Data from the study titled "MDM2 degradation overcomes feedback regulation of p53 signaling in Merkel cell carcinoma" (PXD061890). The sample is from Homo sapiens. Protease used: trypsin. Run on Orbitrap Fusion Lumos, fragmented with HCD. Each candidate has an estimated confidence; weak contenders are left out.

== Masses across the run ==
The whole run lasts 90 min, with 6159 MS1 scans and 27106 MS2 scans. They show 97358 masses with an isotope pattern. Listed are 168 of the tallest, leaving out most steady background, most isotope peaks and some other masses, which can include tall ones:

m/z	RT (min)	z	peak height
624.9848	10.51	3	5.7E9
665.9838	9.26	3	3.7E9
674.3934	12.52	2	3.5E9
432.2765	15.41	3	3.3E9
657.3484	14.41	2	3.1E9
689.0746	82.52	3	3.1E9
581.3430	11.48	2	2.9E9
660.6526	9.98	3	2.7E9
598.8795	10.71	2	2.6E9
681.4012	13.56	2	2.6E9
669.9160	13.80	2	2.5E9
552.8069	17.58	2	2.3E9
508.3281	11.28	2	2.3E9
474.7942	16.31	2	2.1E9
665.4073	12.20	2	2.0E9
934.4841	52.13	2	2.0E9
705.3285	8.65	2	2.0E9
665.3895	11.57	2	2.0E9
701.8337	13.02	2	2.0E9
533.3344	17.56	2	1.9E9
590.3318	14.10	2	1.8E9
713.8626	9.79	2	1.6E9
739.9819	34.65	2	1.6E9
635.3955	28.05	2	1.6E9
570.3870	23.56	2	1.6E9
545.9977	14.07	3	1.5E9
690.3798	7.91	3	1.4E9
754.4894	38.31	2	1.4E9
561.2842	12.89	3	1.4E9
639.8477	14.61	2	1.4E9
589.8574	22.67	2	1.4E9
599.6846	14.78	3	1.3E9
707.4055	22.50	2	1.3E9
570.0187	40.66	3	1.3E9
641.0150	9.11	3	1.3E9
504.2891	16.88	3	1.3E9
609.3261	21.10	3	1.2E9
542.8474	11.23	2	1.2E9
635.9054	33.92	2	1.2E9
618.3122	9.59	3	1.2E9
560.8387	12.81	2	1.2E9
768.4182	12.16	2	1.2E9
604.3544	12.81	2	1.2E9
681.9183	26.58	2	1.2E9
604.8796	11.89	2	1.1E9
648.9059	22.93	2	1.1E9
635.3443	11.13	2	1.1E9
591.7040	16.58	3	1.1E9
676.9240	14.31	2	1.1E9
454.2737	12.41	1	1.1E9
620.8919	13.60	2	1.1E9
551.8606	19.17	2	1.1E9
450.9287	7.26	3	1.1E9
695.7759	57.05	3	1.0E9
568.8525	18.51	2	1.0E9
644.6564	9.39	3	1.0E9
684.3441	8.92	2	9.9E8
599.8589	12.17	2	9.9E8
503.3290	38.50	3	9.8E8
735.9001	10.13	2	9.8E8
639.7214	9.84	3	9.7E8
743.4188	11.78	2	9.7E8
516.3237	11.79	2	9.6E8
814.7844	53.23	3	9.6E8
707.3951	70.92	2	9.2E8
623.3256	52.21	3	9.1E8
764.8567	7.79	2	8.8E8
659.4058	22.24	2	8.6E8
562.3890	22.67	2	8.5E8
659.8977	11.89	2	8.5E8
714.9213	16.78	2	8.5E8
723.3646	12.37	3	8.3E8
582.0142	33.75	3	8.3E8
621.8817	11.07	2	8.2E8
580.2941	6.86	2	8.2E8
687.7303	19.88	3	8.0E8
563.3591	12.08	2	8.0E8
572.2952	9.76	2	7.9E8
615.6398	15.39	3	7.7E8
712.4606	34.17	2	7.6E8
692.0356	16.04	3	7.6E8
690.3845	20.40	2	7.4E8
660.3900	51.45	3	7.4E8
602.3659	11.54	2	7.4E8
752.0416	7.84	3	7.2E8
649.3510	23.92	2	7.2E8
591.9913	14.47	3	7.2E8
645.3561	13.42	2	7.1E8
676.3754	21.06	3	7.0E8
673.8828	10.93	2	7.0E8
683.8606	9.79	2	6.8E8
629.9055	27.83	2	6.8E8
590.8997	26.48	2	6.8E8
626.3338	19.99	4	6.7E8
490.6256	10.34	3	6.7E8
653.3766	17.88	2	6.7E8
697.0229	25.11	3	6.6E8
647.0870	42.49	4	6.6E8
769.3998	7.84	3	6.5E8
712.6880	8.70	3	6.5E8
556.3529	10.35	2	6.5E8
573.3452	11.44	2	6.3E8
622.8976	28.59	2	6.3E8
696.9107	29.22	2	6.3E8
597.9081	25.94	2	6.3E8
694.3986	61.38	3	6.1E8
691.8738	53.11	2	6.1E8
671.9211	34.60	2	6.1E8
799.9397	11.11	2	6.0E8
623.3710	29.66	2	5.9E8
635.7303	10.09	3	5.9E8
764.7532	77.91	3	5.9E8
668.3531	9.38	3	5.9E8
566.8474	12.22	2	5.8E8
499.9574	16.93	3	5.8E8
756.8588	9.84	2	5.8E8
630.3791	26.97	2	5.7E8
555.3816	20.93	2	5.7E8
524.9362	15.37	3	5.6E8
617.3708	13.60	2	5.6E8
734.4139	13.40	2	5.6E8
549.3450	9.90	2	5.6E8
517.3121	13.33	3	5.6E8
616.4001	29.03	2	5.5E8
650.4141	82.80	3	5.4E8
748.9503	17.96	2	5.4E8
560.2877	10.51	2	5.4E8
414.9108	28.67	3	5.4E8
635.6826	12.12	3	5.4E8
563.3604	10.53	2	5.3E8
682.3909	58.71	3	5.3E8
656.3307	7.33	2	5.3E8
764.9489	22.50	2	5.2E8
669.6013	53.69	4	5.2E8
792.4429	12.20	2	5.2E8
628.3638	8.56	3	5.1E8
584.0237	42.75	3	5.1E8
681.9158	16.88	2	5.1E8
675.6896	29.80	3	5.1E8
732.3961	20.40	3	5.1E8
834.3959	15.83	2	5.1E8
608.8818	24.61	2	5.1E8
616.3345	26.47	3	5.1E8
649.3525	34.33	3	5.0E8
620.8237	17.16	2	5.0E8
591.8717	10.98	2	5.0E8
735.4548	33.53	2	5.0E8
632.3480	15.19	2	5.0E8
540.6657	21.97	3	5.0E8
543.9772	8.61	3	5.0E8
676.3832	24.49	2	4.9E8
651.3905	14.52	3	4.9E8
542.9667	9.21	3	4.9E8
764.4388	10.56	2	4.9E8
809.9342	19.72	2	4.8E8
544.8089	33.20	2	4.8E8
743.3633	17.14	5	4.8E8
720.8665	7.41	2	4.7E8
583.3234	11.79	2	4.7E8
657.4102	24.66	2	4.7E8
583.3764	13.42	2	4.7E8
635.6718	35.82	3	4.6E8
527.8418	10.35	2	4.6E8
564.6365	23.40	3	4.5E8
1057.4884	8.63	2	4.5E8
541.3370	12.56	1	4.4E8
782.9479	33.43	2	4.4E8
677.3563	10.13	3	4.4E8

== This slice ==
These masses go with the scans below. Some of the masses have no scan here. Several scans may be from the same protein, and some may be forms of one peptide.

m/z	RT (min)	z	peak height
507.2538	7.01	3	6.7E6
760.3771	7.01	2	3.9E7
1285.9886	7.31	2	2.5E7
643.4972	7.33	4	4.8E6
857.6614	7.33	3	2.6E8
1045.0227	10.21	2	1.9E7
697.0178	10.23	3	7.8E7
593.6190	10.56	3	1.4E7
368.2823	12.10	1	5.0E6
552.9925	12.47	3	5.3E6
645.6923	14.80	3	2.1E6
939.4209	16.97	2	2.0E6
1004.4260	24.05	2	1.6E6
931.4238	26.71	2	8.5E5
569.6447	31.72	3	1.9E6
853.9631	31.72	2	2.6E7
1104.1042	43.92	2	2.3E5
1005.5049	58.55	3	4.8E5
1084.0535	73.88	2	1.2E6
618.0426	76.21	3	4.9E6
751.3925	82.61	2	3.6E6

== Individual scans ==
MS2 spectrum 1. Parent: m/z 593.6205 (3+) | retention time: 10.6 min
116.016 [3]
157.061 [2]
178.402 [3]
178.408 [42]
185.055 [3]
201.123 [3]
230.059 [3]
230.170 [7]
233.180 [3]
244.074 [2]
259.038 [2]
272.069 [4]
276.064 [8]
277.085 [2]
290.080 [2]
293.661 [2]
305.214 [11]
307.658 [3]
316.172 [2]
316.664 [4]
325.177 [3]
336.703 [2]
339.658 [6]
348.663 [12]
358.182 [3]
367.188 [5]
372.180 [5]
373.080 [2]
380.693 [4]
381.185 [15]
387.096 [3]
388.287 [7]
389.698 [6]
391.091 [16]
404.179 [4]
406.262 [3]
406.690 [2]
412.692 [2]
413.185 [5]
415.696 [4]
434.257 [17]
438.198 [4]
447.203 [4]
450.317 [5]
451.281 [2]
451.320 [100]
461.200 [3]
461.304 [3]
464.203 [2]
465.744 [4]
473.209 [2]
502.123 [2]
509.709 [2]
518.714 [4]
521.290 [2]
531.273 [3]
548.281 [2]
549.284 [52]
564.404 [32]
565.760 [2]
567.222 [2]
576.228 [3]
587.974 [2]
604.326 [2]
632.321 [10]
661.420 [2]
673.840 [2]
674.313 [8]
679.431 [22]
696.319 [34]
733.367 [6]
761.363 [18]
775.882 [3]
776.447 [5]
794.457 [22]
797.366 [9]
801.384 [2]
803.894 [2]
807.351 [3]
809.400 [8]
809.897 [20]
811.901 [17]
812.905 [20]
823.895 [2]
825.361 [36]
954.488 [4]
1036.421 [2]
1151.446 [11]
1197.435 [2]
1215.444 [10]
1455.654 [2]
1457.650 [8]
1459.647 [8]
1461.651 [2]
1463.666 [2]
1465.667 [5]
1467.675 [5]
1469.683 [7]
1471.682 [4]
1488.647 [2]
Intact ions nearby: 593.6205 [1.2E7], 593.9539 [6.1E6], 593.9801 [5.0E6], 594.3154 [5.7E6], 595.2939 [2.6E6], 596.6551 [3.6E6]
Peptide matches:
1. (tmtpro)-EDM(ox)EC(cam)DDLK(tmtpro)	99%
Assignments: 451.320 y1; 564.404 y2; 679.431 y3; 794.457 y4; 954.488 y5; 434.257 b1; 549.284 b2; 696.319 b3; 825.361 b4; 1215.444 b7; 661.420 y3-H2O; 776.447 y4-H2O; 531.273 b2-H2O; 632.321 b3-CH4SO; 761.363 b4-CH4SO; 807.351 b4-H2O; 1036.421 b6-CH4SO; 1151.446 b7-CH4SO; 1197.435 b7-H2O; 406.262 a1; 521.290 a2; 797.366 a4; 272.069 int(EC(cam)-H2O); 276.064 int(C(cam)D); 277.085 int(M(ox)E); 290.080 int(EC(cam)); 391.091 int(C(cam)DD); 305.214 intact tag

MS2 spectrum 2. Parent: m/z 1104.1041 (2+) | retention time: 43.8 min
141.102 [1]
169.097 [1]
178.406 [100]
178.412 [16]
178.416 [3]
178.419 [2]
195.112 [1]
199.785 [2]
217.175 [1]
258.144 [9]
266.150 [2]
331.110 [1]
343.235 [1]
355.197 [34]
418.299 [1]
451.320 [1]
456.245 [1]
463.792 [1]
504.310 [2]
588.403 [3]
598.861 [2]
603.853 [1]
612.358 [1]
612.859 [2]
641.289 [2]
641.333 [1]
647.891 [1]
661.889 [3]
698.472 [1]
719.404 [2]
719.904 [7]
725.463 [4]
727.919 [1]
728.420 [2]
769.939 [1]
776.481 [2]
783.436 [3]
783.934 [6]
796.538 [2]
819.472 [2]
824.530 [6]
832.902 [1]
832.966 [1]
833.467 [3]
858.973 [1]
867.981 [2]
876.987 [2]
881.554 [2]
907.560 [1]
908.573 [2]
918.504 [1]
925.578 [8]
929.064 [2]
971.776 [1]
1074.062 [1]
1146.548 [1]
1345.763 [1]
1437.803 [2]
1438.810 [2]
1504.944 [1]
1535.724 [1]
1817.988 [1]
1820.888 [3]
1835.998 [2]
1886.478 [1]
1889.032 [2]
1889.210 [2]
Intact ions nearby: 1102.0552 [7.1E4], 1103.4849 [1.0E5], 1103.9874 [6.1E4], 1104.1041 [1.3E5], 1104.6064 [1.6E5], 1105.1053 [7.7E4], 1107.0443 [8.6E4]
Peptide matches:
1. (tmtpro)-LGLHVTPSNVDQVSTPPAA	99%
Assignments: 258.144 y3; 355.197 y4; 456.245 y5; 418.299 b1; 588.403 b3; 725.463 b4; 824.530 b5; 925.578 b6; 612.358 b9^2; 661.889 b10^2; 1437.803 b11; 719.404 b11^2; 783.436 b12^2; 832.966 b13^2; 907.560 b6-H2O; 796.538 a5; 266.150 int(PPA); 641.289 int(PSNVDQ); 612.859 b9^2 iso1; 833.467 b13^2 iso1; 1438.810 b11 iso1

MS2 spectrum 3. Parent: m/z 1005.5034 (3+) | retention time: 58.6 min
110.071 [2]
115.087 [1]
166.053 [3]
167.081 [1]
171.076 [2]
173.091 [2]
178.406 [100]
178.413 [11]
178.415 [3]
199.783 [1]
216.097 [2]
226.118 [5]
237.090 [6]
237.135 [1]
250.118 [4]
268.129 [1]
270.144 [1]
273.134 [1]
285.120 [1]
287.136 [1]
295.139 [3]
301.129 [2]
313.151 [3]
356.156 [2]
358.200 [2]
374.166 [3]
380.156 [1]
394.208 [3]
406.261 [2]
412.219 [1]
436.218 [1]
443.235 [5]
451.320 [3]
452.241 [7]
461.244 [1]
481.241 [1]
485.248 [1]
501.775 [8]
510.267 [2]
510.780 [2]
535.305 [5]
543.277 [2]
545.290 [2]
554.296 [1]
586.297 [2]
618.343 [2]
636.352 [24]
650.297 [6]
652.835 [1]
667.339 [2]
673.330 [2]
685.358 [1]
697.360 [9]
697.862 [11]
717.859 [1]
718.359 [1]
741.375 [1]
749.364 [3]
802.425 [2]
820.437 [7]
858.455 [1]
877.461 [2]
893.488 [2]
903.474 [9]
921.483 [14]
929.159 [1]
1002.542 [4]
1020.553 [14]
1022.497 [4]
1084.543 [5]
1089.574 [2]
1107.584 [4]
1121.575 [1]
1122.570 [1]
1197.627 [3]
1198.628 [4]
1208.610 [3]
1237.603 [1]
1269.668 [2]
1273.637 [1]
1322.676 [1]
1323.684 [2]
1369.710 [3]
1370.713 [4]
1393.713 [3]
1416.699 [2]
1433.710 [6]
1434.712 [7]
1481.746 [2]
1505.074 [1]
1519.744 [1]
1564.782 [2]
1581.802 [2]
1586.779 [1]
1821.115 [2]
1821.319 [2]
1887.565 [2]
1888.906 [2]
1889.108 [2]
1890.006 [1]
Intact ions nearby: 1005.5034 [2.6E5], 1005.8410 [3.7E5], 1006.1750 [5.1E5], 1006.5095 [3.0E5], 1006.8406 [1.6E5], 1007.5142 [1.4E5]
Peptide matches:
1. (tmtpro)-TETPSTVSTNASTPQSVSSVVHYLAM(ox)	99%
Assignments: 166.053 y1; 237.090 y2; 650.297 y5; 749.364 y6; 1022.497 y9; 1121.575 y10; 1433.710 y13; 406.261 b1; 535.305 b2; 636.352 b3; 820.437 b5; 921.483 b6; 1020.553 b7; 1107.584 b8; 1322.676 b10; 1393.713 b11; 1581.802 b13; 173.091 y2-CH4SO; 586.297 y5-CH4SO; 1369.710 y13-CH4SO; 618.343 b3-H2O; 802.425 b5-H2O; 903.474 b6-H2O; 1002.542 b7-H2O; 1089.574 b8-H2O; 893.488 a6; 287.136 int(TNA); 295.139 int(PQS-H2O); 313.151 int(PQS); 374.166 int(STNA); 412.219 int(PQSV); 485.248 int(HYLA); 110.071 imm H; 1122.570 y10 iso1; 1370.713 y13-CH4SO iso1; 1434.712 y13 iso1

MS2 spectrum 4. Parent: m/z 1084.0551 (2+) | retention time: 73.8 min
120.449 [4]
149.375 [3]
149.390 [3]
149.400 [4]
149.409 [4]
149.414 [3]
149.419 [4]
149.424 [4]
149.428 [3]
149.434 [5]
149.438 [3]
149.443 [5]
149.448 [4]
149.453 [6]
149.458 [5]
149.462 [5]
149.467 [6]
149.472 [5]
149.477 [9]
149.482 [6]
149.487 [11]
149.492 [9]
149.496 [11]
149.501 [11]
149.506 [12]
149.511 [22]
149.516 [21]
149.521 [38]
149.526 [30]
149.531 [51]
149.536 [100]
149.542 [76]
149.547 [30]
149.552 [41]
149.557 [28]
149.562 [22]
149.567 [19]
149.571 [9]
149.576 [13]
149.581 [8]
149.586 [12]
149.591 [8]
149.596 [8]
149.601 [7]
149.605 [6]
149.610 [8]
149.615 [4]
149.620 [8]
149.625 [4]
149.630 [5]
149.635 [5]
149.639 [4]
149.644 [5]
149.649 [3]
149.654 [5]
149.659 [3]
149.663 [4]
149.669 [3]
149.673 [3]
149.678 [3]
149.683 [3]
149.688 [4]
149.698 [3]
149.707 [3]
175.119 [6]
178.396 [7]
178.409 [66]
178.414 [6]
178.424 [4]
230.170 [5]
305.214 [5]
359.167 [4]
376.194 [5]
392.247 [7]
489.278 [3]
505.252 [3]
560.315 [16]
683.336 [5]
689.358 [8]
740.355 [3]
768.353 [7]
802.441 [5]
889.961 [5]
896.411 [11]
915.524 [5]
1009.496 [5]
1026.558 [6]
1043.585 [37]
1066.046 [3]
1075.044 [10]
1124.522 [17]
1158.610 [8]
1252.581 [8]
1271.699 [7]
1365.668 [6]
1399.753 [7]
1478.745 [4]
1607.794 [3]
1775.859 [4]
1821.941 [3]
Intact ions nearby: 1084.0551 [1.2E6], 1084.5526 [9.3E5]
Peptide matches:
1. (tmtpro)-SSC(cam)EQLDQLIEALNSR	99%
Assignments: 175.119 y1; 376.194 y3; 489.278 y4; 560.315 y5; 689.358 y6; 802.441 y7; 915.524 y8; 1043.585 y9; 1158.610 y10; 1271.699 y11; 1399.753 y12; 1775.859 y15; 392.247 b1; 768.353 b4; 896.411 b5; 1009.496 b6; 1124.522 b7; 1252.581 b8; 1365.668 b9; 1478.745 b10; 1607.794 b11; 359.167 y3-NH3; 1026.558 y9-NH3; 740.355 a4; 1075.044 parent-H2O^2; 305.214 intact tag

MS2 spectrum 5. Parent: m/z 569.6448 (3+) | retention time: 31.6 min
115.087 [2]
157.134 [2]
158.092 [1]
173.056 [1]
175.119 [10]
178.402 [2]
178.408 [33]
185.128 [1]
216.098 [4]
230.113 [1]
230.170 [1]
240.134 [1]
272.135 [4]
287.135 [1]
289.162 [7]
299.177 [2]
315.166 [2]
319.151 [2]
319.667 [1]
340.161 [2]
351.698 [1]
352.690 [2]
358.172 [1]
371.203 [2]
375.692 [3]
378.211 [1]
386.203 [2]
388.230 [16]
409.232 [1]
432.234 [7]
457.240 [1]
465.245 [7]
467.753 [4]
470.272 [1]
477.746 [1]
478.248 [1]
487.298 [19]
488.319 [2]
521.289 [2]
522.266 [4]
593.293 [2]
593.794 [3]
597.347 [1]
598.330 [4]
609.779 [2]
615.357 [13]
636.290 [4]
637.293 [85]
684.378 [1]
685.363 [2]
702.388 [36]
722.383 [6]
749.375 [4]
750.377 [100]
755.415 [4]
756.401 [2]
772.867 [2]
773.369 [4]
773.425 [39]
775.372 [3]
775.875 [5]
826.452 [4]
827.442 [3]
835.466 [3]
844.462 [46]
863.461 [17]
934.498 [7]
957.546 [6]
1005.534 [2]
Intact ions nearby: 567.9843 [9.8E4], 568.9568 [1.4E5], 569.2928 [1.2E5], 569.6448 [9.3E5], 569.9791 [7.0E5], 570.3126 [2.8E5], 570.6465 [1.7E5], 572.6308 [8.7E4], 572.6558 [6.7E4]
Peptide matches:
1. (tmtpro)-C(cam)GDLLAASQVVNR	99%
Assignments: 175.119 y1; 289.162 y2; 388.230 y3; 487.298 y4; 615.357 y5; 702.388 y6; 351.698 y6^2; 773.425 y7; 844.462 y8; 957.546 y9; 465.245 b1; 522.266 b2; 637.293 b3; 750.377 b4; 863.461 b5; 934.498 b6; 1005.534 b7; 158.092 y1-NH3; 272.135 y2-NH3; 371.203 y3-NH3; 470.272 y4-NH3; 598.330 y5-NH3; 684.378 y6-H2O; 685.363 y6-NH3; 755.415 y7-H2O; 756.401 y7-NH3; 378.211 y7-H2O^2; 826.452 y8-H2O; 827.442 y8-NH3; 722.383 a4; 835.466 a5; 157.134 int(LA-CO); 173.056 int(GD); 185.128 int(LA); 216.098 int(SQ); 230.113 int(AAS); 287.135 int(ASQ); 315.166 int(SQV); 358.172 int(AASQ); 386.203 int(ASQV)

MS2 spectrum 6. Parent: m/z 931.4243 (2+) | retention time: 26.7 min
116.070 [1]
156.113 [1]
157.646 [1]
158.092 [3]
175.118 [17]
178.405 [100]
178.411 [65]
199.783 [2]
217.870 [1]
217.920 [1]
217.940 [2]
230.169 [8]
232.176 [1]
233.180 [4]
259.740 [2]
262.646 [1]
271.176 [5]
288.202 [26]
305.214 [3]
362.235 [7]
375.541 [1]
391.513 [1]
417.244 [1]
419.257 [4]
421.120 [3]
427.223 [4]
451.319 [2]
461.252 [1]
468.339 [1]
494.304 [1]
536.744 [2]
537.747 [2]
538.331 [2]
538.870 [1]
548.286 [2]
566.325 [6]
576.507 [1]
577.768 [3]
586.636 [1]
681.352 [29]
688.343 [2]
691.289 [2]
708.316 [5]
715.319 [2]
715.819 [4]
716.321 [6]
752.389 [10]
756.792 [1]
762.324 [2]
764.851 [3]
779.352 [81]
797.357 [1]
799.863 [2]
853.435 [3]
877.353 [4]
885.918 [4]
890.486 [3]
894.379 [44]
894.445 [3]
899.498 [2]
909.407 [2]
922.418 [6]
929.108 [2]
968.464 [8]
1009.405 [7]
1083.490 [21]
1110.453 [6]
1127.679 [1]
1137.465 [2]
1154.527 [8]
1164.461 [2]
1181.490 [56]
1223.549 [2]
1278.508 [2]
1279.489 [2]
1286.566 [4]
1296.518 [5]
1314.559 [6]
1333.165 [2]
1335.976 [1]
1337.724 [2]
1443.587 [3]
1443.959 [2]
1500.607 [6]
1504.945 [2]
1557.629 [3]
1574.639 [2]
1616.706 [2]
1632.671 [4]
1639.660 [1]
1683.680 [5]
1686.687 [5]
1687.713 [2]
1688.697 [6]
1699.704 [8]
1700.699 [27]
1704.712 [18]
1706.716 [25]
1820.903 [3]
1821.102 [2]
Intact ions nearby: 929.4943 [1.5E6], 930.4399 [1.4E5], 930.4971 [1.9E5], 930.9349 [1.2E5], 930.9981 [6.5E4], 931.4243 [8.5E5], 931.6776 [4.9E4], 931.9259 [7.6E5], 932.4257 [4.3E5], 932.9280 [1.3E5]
Peptide matches:
1. (tmtpro)-GGFDATDDAC(cam)MELR	99%
Assignments: 175.118 y1; 288.202 y2; 417.244 y3; 548.286 y4; 708.316 y5; 779.352 y6; 894.379 y7; 1009.405 y8; 1110.453 y9; 1181.490 y10; 1296.518 y11; 1443.587 y12; 1500.607 y13; 362.235 b1; 419.257 b2; 566.325 b3; 681.352 b4; 752.389 b5; 853.435 b6; 968.464 b7; 1083.490 b8; 1154.527 b9; 1314.559 b10; 1574.639 b12; 1687.713 b13; 158.092 y1-NH3; 271.176 y2-NH3; 691.289 y5-NH3; 762.324 y6-NH3; 877.353 y7-NH3; 1164.461 y10-NH3; 1278.508 y11-H2O; 1279.489 y11-NH3; 538.331 a3; 1286.566 a10; 922.418 parent-H2O^2; 421.120 int(C(cam)ME); 305.214 intact tag

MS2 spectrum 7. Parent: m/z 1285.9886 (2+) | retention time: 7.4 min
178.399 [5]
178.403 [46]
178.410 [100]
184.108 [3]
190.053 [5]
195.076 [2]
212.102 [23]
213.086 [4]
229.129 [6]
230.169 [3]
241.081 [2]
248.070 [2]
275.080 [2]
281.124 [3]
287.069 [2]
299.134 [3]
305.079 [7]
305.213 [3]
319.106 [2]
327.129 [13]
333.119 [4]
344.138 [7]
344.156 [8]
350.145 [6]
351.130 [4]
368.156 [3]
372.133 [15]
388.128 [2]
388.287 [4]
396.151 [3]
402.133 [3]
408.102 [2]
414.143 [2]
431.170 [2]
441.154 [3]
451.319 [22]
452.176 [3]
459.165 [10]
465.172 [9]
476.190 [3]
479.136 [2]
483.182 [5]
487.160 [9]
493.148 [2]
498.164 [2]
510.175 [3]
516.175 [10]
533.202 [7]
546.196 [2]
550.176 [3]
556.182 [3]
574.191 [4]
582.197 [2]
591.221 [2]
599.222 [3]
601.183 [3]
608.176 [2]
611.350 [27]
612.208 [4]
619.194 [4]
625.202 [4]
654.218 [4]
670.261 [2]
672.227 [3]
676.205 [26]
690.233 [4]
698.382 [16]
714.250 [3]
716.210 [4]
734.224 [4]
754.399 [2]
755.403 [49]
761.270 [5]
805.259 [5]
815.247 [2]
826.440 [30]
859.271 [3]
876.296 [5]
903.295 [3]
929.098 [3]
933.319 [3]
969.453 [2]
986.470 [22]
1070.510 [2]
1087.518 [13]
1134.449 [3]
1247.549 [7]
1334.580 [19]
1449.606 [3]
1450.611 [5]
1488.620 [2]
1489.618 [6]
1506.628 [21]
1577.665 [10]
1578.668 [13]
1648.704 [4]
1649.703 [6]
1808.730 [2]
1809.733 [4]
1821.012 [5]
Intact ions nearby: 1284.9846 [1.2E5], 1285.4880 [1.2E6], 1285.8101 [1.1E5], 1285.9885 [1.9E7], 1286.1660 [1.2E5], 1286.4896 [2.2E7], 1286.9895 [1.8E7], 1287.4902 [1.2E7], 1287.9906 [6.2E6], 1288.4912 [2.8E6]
Peptide matches:
1. (ac)-M(ox)DPNC(cam)SC(cam)AAGDSC(cam)TC(cam)AGSC(cam)K(tmtpro)	99%
Assignments: 451.319 y1; 611.350 y2; 698.382 y3; 755.403 y4; 826.440 y5; 986.470 y6; 1087.518 y7; 1247.549 y8; 1334.580 y9; 1449.606 y10; 1506.628 y11; 1577.665 y12; 1648.704 y13; 1808.730 y14; 190.053 b1; 305.079 b2; 402.133 b3; 516.175 b4; 676.205 b5; 969.453 y6-NH3; 1488.620 y11-H2O; 241.081 b2-CH4SO; 287.069 b2-H2O; 452.176 b4-CH4SO; 498.164 b4-H2O; 612.208 b5-CH4SO; 859.271 b7-CH4SO; 319.106 int(SC(cam)A); 327.129 int(DPN); 372.133 int(PNC(cam)); 408.102 int(C(cam)SC(cam)); 459.165 int(PNC(cam)S); 479.136 int(C(cam)SC(cam)A); 487.160 int(DPNC(cam)); 619.194 int(PNC(cam)SC(cam)); 690.233 int(PNC(cam)SC(cam)A); 305.213 intact tag; 1450.611 y10 iso1; 1578.668 y12 iso1; 1649.703 y13 iso1; 1809.733 y14 iso1

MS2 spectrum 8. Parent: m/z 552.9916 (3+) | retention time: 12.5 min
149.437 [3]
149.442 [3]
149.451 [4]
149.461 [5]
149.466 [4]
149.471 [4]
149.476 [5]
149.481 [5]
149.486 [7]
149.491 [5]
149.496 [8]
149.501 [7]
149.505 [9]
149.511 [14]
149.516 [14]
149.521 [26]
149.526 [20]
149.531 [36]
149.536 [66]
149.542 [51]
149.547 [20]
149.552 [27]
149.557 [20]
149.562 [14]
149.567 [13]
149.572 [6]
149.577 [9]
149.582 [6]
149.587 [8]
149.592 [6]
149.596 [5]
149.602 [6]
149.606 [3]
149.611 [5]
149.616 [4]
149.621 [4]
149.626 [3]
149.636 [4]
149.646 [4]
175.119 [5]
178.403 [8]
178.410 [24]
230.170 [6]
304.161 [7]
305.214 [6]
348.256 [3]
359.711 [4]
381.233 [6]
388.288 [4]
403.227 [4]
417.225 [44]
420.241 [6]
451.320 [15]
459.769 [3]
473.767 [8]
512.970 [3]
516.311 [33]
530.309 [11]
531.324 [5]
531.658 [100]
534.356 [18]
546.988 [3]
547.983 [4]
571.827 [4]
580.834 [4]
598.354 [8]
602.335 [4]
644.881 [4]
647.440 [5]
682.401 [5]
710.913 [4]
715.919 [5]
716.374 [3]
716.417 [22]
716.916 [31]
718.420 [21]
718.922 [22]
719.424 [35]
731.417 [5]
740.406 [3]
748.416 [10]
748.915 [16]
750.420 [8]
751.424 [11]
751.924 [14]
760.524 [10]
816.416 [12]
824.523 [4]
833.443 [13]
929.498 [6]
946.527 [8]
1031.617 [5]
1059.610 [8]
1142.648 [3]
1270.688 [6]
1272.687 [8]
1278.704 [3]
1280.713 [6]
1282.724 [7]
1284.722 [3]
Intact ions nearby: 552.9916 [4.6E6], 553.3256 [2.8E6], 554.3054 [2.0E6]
Peptide matches:
1. (tmtpro)-RQEDLIM(ox)K(tmtpro)	90%
Assignments: 451.320 y1; 598.354 y2; 824.523 y4; 718.420 b3; 359.711 b3^2; 833.443 b4; 417.225 b4^2; 946.527 b5; 473.767 b5^2; 1059.610 b6; 530.309 b6^2; 534.356 y2-CH4SO; 647.440 y3-CH4SO; 760.524 y4-CH4SO; 816.416 b4-NH3; 929.498 b5-NH3; 1142.648 b7-CH4SO; 1031.617 a6; 531.658 parent-CH4SO^3; 546.988 parent-H2O^3; 305.214 intact tag

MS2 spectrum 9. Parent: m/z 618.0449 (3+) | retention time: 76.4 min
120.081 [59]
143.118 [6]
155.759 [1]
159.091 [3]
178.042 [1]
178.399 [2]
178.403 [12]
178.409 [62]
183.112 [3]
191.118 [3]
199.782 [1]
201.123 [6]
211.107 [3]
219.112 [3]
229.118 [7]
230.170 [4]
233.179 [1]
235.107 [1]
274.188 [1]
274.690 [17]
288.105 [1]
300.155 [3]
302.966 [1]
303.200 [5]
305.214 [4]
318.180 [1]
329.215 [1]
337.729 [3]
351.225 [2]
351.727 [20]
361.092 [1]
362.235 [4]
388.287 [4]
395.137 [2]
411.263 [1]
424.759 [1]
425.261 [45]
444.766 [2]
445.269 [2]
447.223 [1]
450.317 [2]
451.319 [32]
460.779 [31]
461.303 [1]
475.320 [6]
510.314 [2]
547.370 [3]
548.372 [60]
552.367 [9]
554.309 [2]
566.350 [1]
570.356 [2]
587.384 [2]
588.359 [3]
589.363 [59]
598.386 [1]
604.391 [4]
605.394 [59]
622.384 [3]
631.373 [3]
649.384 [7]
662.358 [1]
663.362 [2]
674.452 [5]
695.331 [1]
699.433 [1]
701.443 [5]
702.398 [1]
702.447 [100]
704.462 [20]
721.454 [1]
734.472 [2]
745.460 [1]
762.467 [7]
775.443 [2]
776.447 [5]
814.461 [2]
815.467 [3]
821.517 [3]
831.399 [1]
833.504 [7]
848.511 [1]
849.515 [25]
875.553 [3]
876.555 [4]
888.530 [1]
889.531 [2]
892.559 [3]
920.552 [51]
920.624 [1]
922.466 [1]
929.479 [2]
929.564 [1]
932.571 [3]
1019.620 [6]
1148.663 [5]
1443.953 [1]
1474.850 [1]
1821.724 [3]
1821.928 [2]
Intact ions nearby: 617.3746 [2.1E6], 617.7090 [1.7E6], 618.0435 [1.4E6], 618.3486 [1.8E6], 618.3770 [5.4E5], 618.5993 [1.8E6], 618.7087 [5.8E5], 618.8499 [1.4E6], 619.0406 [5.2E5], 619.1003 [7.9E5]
Peptide matches:
1. (tmtpro)-GLNIFAVEVGPK(tmtpro)	99%
Assignments: 451.319 y1; 548.372 y2; 274.690 y2^2; 605.394 y3; 303.200 y3^2; 704.462 y4; 833.504 y5; 932.571 y6; 362.235 b1; 475.320 b2; 589.363 b3; 702.447 b4; 849.515 b5; 920.552 b6; 1019.620 b7; 1148.663 b8; 587.384 y3-H2O; 674.452 a4; 821.517 a5; 892.559 a6; 191.118 int(FA-CO); 201.123 int(VE-CO); 211.107 int(VE-H2O); 219.112 int(FA); 229.118 int(VE); 300.155 int(AVE); 318.180 int(FAV); 447.223 int(FAVE); 120.081 imm F; 305.214 intact tag
Likely also present: (tmtpro)-GSDVIIMLVGNK(tmtpro)/3 at m/z 618.71, with 622.384 y3; 663.362 b4; 721.454 y4; 776.447 b5; 889.531 b6

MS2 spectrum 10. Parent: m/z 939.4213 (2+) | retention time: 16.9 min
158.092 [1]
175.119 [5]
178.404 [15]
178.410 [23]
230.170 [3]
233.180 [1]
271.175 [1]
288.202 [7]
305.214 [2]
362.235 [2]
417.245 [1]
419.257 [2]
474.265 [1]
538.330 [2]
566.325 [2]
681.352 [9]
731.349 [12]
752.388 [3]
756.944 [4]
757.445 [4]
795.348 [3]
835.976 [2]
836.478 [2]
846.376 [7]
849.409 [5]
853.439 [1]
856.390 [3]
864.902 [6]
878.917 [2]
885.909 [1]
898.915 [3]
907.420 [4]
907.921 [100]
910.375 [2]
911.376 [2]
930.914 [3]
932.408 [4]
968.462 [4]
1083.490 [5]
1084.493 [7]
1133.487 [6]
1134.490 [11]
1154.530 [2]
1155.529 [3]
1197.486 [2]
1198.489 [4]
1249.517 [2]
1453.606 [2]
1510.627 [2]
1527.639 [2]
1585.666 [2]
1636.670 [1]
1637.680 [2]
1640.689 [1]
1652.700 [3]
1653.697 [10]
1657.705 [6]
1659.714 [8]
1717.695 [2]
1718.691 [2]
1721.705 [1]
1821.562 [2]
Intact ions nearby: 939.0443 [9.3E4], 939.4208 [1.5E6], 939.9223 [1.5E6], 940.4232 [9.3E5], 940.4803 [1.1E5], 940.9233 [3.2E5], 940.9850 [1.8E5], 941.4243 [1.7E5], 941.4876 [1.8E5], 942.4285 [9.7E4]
Relative to scan 6, the neutral mass is about 15.99 Da heavier. Shared peaks include that scan's b5, b6, b7, b8, b9, y1, y2 and y3. Shifted by that mass: scan 6's y6 to 795.348, y7 to 910.375, y10 to 1197.486.
Peptide matches:
1. (tmtpro)-GGFDATDDAC(cam)M(ox)ELR	99%
Assignments: 175.119 y1; 288.202 y2; 417.245 y3; 795.348 y6; 910.375 y7; 1197.486 y10; 362.235 b1; 419.257 b2; 566.325 b3; 681.352 b4; 752.388 b5; 853.439 b6; 968.462 b7; 1083.490 b8; 1154.530 b9; 158.092 y1-NH3; 271.175 y2-NH3; 731.349 y6-CH4SO; 846.376 y7-CH4SO; 1133.487 y10-CH4SO; 538.330 a3; 907.420 parent-CH4SO^2; 930.914 parent-NH3^2; 305.214 intact tag; 911.376 y7 iso1; 1084.493 b8 iso1

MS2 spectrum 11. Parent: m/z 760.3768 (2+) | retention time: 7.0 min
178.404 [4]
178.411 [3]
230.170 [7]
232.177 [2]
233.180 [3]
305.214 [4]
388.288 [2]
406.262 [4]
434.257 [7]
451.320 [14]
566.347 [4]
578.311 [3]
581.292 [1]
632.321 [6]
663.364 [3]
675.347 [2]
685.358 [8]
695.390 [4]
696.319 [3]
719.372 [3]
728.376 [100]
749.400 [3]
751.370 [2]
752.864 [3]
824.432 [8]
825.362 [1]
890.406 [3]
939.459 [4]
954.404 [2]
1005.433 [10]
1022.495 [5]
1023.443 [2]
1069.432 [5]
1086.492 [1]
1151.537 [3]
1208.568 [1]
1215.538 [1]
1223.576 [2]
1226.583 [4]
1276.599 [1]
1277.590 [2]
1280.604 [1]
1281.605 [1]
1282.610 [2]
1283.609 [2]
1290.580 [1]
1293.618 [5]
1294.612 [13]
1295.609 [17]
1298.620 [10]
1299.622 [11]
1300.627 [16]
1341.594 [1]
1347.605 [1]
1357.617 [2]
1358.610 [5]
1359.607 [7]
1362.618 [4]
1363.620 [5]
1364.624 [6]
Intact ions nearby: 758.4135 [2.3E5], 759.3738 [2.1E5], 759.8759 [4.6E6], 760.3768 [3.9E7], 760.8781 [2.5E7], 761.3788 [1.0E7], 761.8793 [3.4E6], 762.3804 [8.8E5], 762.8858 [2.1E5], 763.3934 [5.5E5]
Peptide matches:
1. (tmtpro)-EM(ox)DEEDK(tmtpro)	99%
Assignments: 451.320 y1; 566.347 y2; 695.390 y3; 824.432 y4; 939.459 y5; 1086.492 y6; 434.257 b1; 581.292 b2; 696.319 b3; 825.362 b4; 954.404 b5; 1069.432 b6; 1022.495 y6-CH4SO; 632.321 b3-CH4SO; 890.406 b5-CH4SO; 1005.433 b6-CH4SO; 406.262 a1; 728.376 parent-CH4SO^2; 751.370 parent-H2O^2; 305.214 intact tag

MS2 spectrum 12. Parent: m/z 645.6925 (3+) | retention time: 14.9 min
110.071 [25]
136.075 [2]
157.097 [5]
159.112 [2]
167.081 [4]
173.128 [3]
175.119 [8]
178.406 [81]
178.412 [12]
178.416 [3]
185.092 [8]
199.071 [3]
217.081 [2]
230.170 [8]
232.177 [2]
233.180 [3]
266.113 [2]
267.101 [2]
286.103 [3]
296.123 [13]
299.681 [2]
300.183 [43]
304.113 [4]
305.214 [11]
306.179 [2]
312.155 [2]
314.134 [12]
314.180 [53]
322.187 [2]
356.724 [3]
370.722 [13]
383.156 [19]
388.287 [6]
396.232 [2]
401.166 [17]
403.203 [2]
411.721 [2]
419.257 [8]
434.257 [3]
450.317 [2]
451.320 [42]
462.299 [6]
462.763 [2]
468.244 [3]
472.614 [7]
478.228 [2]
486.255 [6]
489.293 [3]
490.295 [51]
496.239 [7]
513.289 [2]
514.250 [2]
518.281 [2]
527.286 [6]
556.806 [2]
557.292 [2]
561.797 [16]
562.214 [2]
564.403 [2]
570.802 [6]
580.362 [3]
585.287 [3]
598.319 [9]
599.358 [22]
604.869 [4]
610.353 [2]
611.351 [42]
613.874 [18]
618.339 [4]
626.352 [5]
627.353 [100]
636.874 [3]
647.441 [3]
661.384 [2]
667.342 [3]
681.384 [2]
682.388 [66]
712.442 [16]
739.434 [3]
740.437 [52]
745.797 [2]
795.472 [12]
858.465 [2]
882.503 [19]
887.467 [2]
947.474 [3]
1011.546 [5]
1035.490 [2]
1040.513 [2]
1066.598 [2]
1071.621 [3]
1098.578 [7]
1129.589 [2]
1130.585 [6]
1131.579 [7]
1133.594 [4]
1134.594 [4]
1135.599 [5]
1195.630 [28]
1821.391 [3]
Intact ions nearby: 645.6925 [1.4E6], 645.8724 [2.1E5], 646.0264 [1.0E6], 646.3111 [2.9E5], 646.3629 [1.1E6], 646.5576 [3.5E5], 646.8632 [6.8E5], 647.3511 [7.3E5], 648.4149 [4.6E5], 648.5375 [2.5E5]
Peptide matches:
1. (tmtpro)-NAHIPSESIAC(cam)K(tmtpro)	99%
Assignments: 451.320 y1; 611.351 y2; 306.179 y2^2; 682.388 y3; 795.472 y4; 882.503 y5; 1011.546 y6; 1098.578 y7; 1195.630 y8; 598.319 y8^2; 419.257 b1; 490.295 b2; 627.353 b3; 314.180 b3^2; 740.437 b4; 370.722 b4^2; 462.763 b6^2; 527.286 b7^2; 570.802 b8^2; 518.281 b7-H2O^2; 561.797 b8-H2O^2; 618.339 b9-H2O^2; 462.299 a2; 599.358 a3; 712.442 a4; 157.097 int(PS-CO); 167.081 int(PS-H2O); 185.092 int(PS); 199.071 int(SE-H2O); 217.081 int(SE); 286.103 int(SES-H2O); 296.123 int(PSE-H2O); 304.113 int(SES); 314.134 int(PSE); 322.187 int(AHI); 401.166 int(PSES); 514.250 int(PSESI); 585.287 int(PSESIA); 110.071 imm H; 305.214 intact tag

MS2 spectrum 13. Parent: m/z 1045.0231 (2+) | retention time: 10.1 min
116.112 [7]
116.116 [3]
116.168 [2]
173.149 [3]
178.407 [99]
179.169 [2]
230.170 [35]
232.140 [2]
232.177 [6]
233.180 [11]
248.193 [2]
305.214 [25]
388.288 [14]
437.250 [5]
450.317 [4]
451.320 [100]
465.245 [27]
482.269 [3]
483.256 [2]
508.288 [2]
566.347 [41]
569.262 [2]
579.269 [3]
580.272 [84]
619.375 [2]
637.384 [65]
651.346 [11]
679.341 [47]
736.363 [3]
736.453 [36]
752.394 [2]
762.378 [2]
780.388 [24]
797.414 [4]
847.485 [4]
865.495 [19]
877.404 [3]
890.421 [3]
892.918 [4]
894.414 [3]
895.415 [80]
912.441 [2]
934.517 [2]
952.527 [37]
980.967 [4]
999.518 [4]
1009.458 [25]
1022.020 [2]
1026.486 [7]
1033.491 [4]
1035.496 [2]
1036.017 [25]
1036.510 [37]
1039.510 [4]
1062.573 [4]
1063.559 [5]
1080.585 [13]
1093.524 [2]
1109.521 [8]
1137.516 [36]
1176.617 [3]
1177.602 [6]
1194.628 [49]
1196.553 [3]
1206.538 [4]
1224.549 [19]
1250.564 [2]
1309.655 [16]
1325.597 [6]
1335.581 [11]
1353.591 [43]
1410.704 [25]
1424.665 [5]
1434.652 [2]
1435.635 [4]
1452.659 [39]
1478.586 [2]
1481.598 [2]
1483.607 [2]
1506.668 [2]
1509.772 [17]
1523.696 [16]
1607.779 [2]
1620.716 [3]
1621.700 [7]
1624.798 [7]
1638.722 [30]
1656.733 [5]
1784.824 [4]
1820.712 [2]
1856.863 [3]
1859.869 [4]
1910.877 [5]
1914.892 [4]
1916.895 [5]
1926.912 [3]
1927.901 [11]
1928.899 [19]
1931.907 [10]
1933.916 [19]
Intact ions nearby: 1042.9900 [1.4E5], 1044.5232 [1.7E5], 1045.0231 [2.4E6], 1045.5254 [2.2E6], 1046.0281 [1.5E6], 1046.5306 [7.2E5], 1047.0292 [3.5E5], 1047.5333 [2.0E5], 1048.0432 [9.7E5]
Peptide matches:
1. (tmtpro)-C(cam)DVTDNQSEVADK(tmtpro)	99%
Assignments: 451.320 y1; 566.347 y2; 637.384 y3; 736.453 y4; 865.495 y5; 952.527 y6; 1080.585 y7; 1194.628 y8; 1309.655 y9; 1410.704 y10; 1509.772 y11; 1624.798 y12; 465.245 b1; 580.272 b2; 679.341 b3; 780.388 b4; 895.415 b5; 1009.458 b6; 1137.516 b7; 1224.549 b8; 1353.591 b9; 1452.659 b10; 1523.696 b11; 1638.722 b12; 619.375 y3-H2O; 847.485 y5-H2O; 934.517 y6-H2O; 1062.573 y7-H2O; 1063.559 y7-NH3; 1176.617 y8-H2O; 1177.602 y8-NH3; 1607.779 y12-NH3; 762.378 b4-H2O; 877.404 b5-H2O; 1206.538 b8-H2O; 1335.581 b9-H2O; 1434.652 b10-H2O; 1435.635 b10-NH3; 1506.668 b11-NH3; 1620.716 b12-H2O; 1621.700 b12-NH3; 437.250 a1; 651.346 a3; 752.394 a4; 1109.521 a7; 1196.553 a8; 1325.597 a9; 1424.665 a10; 1036.017 parent-H2O^2; 1036.510 parent-NH3^2; 305.214 intact tag

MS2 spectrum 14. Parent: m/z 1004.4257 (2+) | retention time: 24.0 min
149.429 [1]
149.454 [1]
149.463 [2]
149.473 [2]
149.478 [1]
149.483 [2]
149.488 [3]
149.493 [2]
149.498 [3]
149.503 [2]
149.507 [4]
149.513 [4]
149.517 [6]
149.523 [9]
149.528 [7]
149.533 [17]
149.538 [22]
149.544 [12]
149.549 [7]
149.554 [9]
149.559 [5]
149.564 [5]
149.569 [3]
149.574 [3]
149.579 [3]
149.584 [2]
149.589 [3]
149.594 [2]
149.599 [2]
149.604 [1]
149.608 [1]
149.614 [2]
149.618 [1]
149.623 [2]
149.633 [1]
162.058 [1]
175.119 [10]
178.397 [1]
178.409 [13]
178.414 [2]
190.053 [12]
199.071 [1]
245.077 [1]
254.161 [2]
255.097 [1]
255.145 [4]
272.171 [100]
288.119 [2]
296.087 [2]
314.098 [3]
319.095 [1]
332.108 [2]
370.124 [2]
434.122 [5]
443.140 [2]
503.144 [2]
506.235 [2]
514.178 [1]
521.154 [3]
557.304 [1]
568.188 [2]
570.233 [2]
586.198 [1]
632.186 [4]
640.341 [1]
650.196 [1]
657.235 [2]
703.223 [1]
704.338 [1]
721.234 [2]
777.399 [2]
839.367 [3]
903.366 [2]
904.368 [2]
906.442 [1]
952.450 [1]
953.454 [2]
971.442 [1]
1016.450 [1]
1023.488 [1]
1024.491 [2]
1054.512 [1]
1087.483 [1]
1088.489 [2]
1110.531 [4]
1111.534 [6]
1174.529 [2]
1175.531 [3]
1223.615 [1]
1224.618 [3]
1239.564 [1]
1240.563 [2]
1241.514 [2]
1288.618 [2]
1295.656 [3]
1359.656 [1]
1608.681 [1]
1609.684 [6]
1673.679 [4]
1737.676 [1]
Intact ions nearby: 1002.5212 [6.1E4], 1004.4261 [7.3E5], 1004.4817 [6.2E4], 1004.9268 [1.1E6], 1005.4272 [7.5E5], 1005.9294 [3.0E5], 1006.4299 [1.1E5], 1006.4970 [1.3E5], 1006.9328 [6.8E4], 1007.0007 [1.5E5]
Peptide matches:
1. (ac)-M(ox)EDSEALGFEHM(ox)GLDPR	99%
Assignments: 175.119 y1; 272.171 y2; 557.304 y5; 704.338 y6; 1174.529 y10; 190.053 b1; 319.095 b2; 434.122 b3; 521.154 b4; 650.196 b5; 721.234 b6; 254.161 y2-H2O; 255.145 y2-NH3; 640.341 y6-CH4SO; 777.399 y7-CH4SO; 906.442 y8-CH4SO; 1110.531 y10-CH4SO; 1223.615 y11-CH4SO; 255.097 b2-CH4SO; 370.124 b3-CH4SO; 503.144 b4-H2O; 586.198 b5-CH4SO; 632.186 b5-H2O; 657.235 b6-CH4SO; 703.223 b6-H2O; 162.058 a1; 288.119 int(SEA); 314.098 int(EDS-H2O); 332.108 int(EDS)

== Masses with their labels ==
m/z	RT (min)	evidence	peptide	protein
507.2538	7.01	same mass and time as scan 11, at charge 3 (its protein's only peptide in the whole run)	(tmtpro)-EM(ox)DEEDK(tmtpro)	TMA7 (rests on one peptide)
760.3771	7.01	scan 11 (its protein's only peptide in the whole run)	(tmtpro)-EM(ox)DEEDK(tmtpro)	TMA7 (rests on one peptide)
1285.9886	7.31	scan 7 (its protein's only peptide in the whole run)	(ac)-M(ox)DPNC(cam)SC(cam)AAGDSC(cam)TC(cam)AGSC(cam)K(tmtpro)	MT2A (rests on one peptide)
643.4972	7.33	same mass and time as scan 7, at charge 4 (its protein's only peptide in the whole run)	(ac)-M(ox)DPNC(cam)SC(cam)AAGDSC(cam)TC(cam)AGSC(cam)K(tmtpro)	MT2A (rests on one peptide)
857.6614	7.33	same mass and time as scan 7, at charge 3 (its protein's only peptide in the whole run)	(ac)-M(ox)DPNC(cam)SC(cam)AAGDSC(cam)TC(cam)AGSC(cam)K(tmtpro)	MT2A (rests on one peptide)
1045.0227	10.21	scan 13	(tmtpro)-C(cam)DVTDNQSEVADK(tmtpro)	NUP93
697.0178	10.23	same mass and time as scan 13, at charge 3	(tmtpro)-C(cam)DVTDNQSEVADK(tmtpro)	NUP93
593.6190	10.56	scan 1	(tmtpro)-EDM(ox)EC(cam)DDLK(tmtpro)	BAZ1A
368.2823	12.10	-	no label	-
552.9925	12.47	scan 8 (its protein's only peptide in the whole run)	(tmtpro)-RQEDLIM(ox)K(tmtpro)	TAF7 (rests on one peptide)
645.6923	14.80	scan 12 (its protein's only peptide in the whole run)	(tmtpro)-NAHIPSESIAC(cam)K(tmtpro)	LCOR (rests on one peptide)
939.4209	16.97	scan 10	(tmtpro)-GGFDATDDAC(cam)M(ox)ELR	BAZ1A
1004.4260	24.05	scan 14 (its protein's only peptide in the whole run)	(ac)-M(ox)EDSEALGFEHM(ox)GLDPR	DDX56 (rests on one peptide)
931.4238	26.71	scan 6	(tmtpro)-GGFDATDDAC(cam)MELR	BAZ1A
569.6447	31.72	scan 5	(tmtpro)-C(cam)GDLLAASQVVNR	NUP93
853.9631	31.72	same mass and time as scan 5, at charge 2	(tmtpro)-C(cam)GDLLAASQVVNR	NUP93
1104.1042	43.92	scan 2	(tmtpro)-LGLHVTPSNVDQVSTPPAA	BAZ1A
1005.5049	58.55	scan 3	(tmtpro)-TETPSTVSTNASTPQSVSSVVHYLAM(ox)	BAZ1A
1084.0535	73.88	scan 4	(tmtpro)-SSC(cam)EQLDQLIEALNSR	BAZ1A
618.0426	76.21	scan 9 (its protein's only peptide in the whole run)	(tmtpro)-GLNIFAVEVGPK(tmtpro)	EFCAB7 (rests on one peptide)
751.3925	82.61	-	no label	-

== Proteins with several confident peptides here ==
- Scans 1, 2, 3, 4, 6 and 10: 5 peptides of Bromodomain adjacent to zinc finger domain protein 1A (BAZ1A, Q9NRL2). These scans cover residues 400-408, 577-590, 896-911, 1057-1082 and 1533-1551 of its 1556 residues.
- Scans 5 and 13: 2 peptides of Nuclear pore complex protein Nup93 (NUP93, Q8N1F7). These scans cover residues 328-340 and 397-409 of its 819 residues.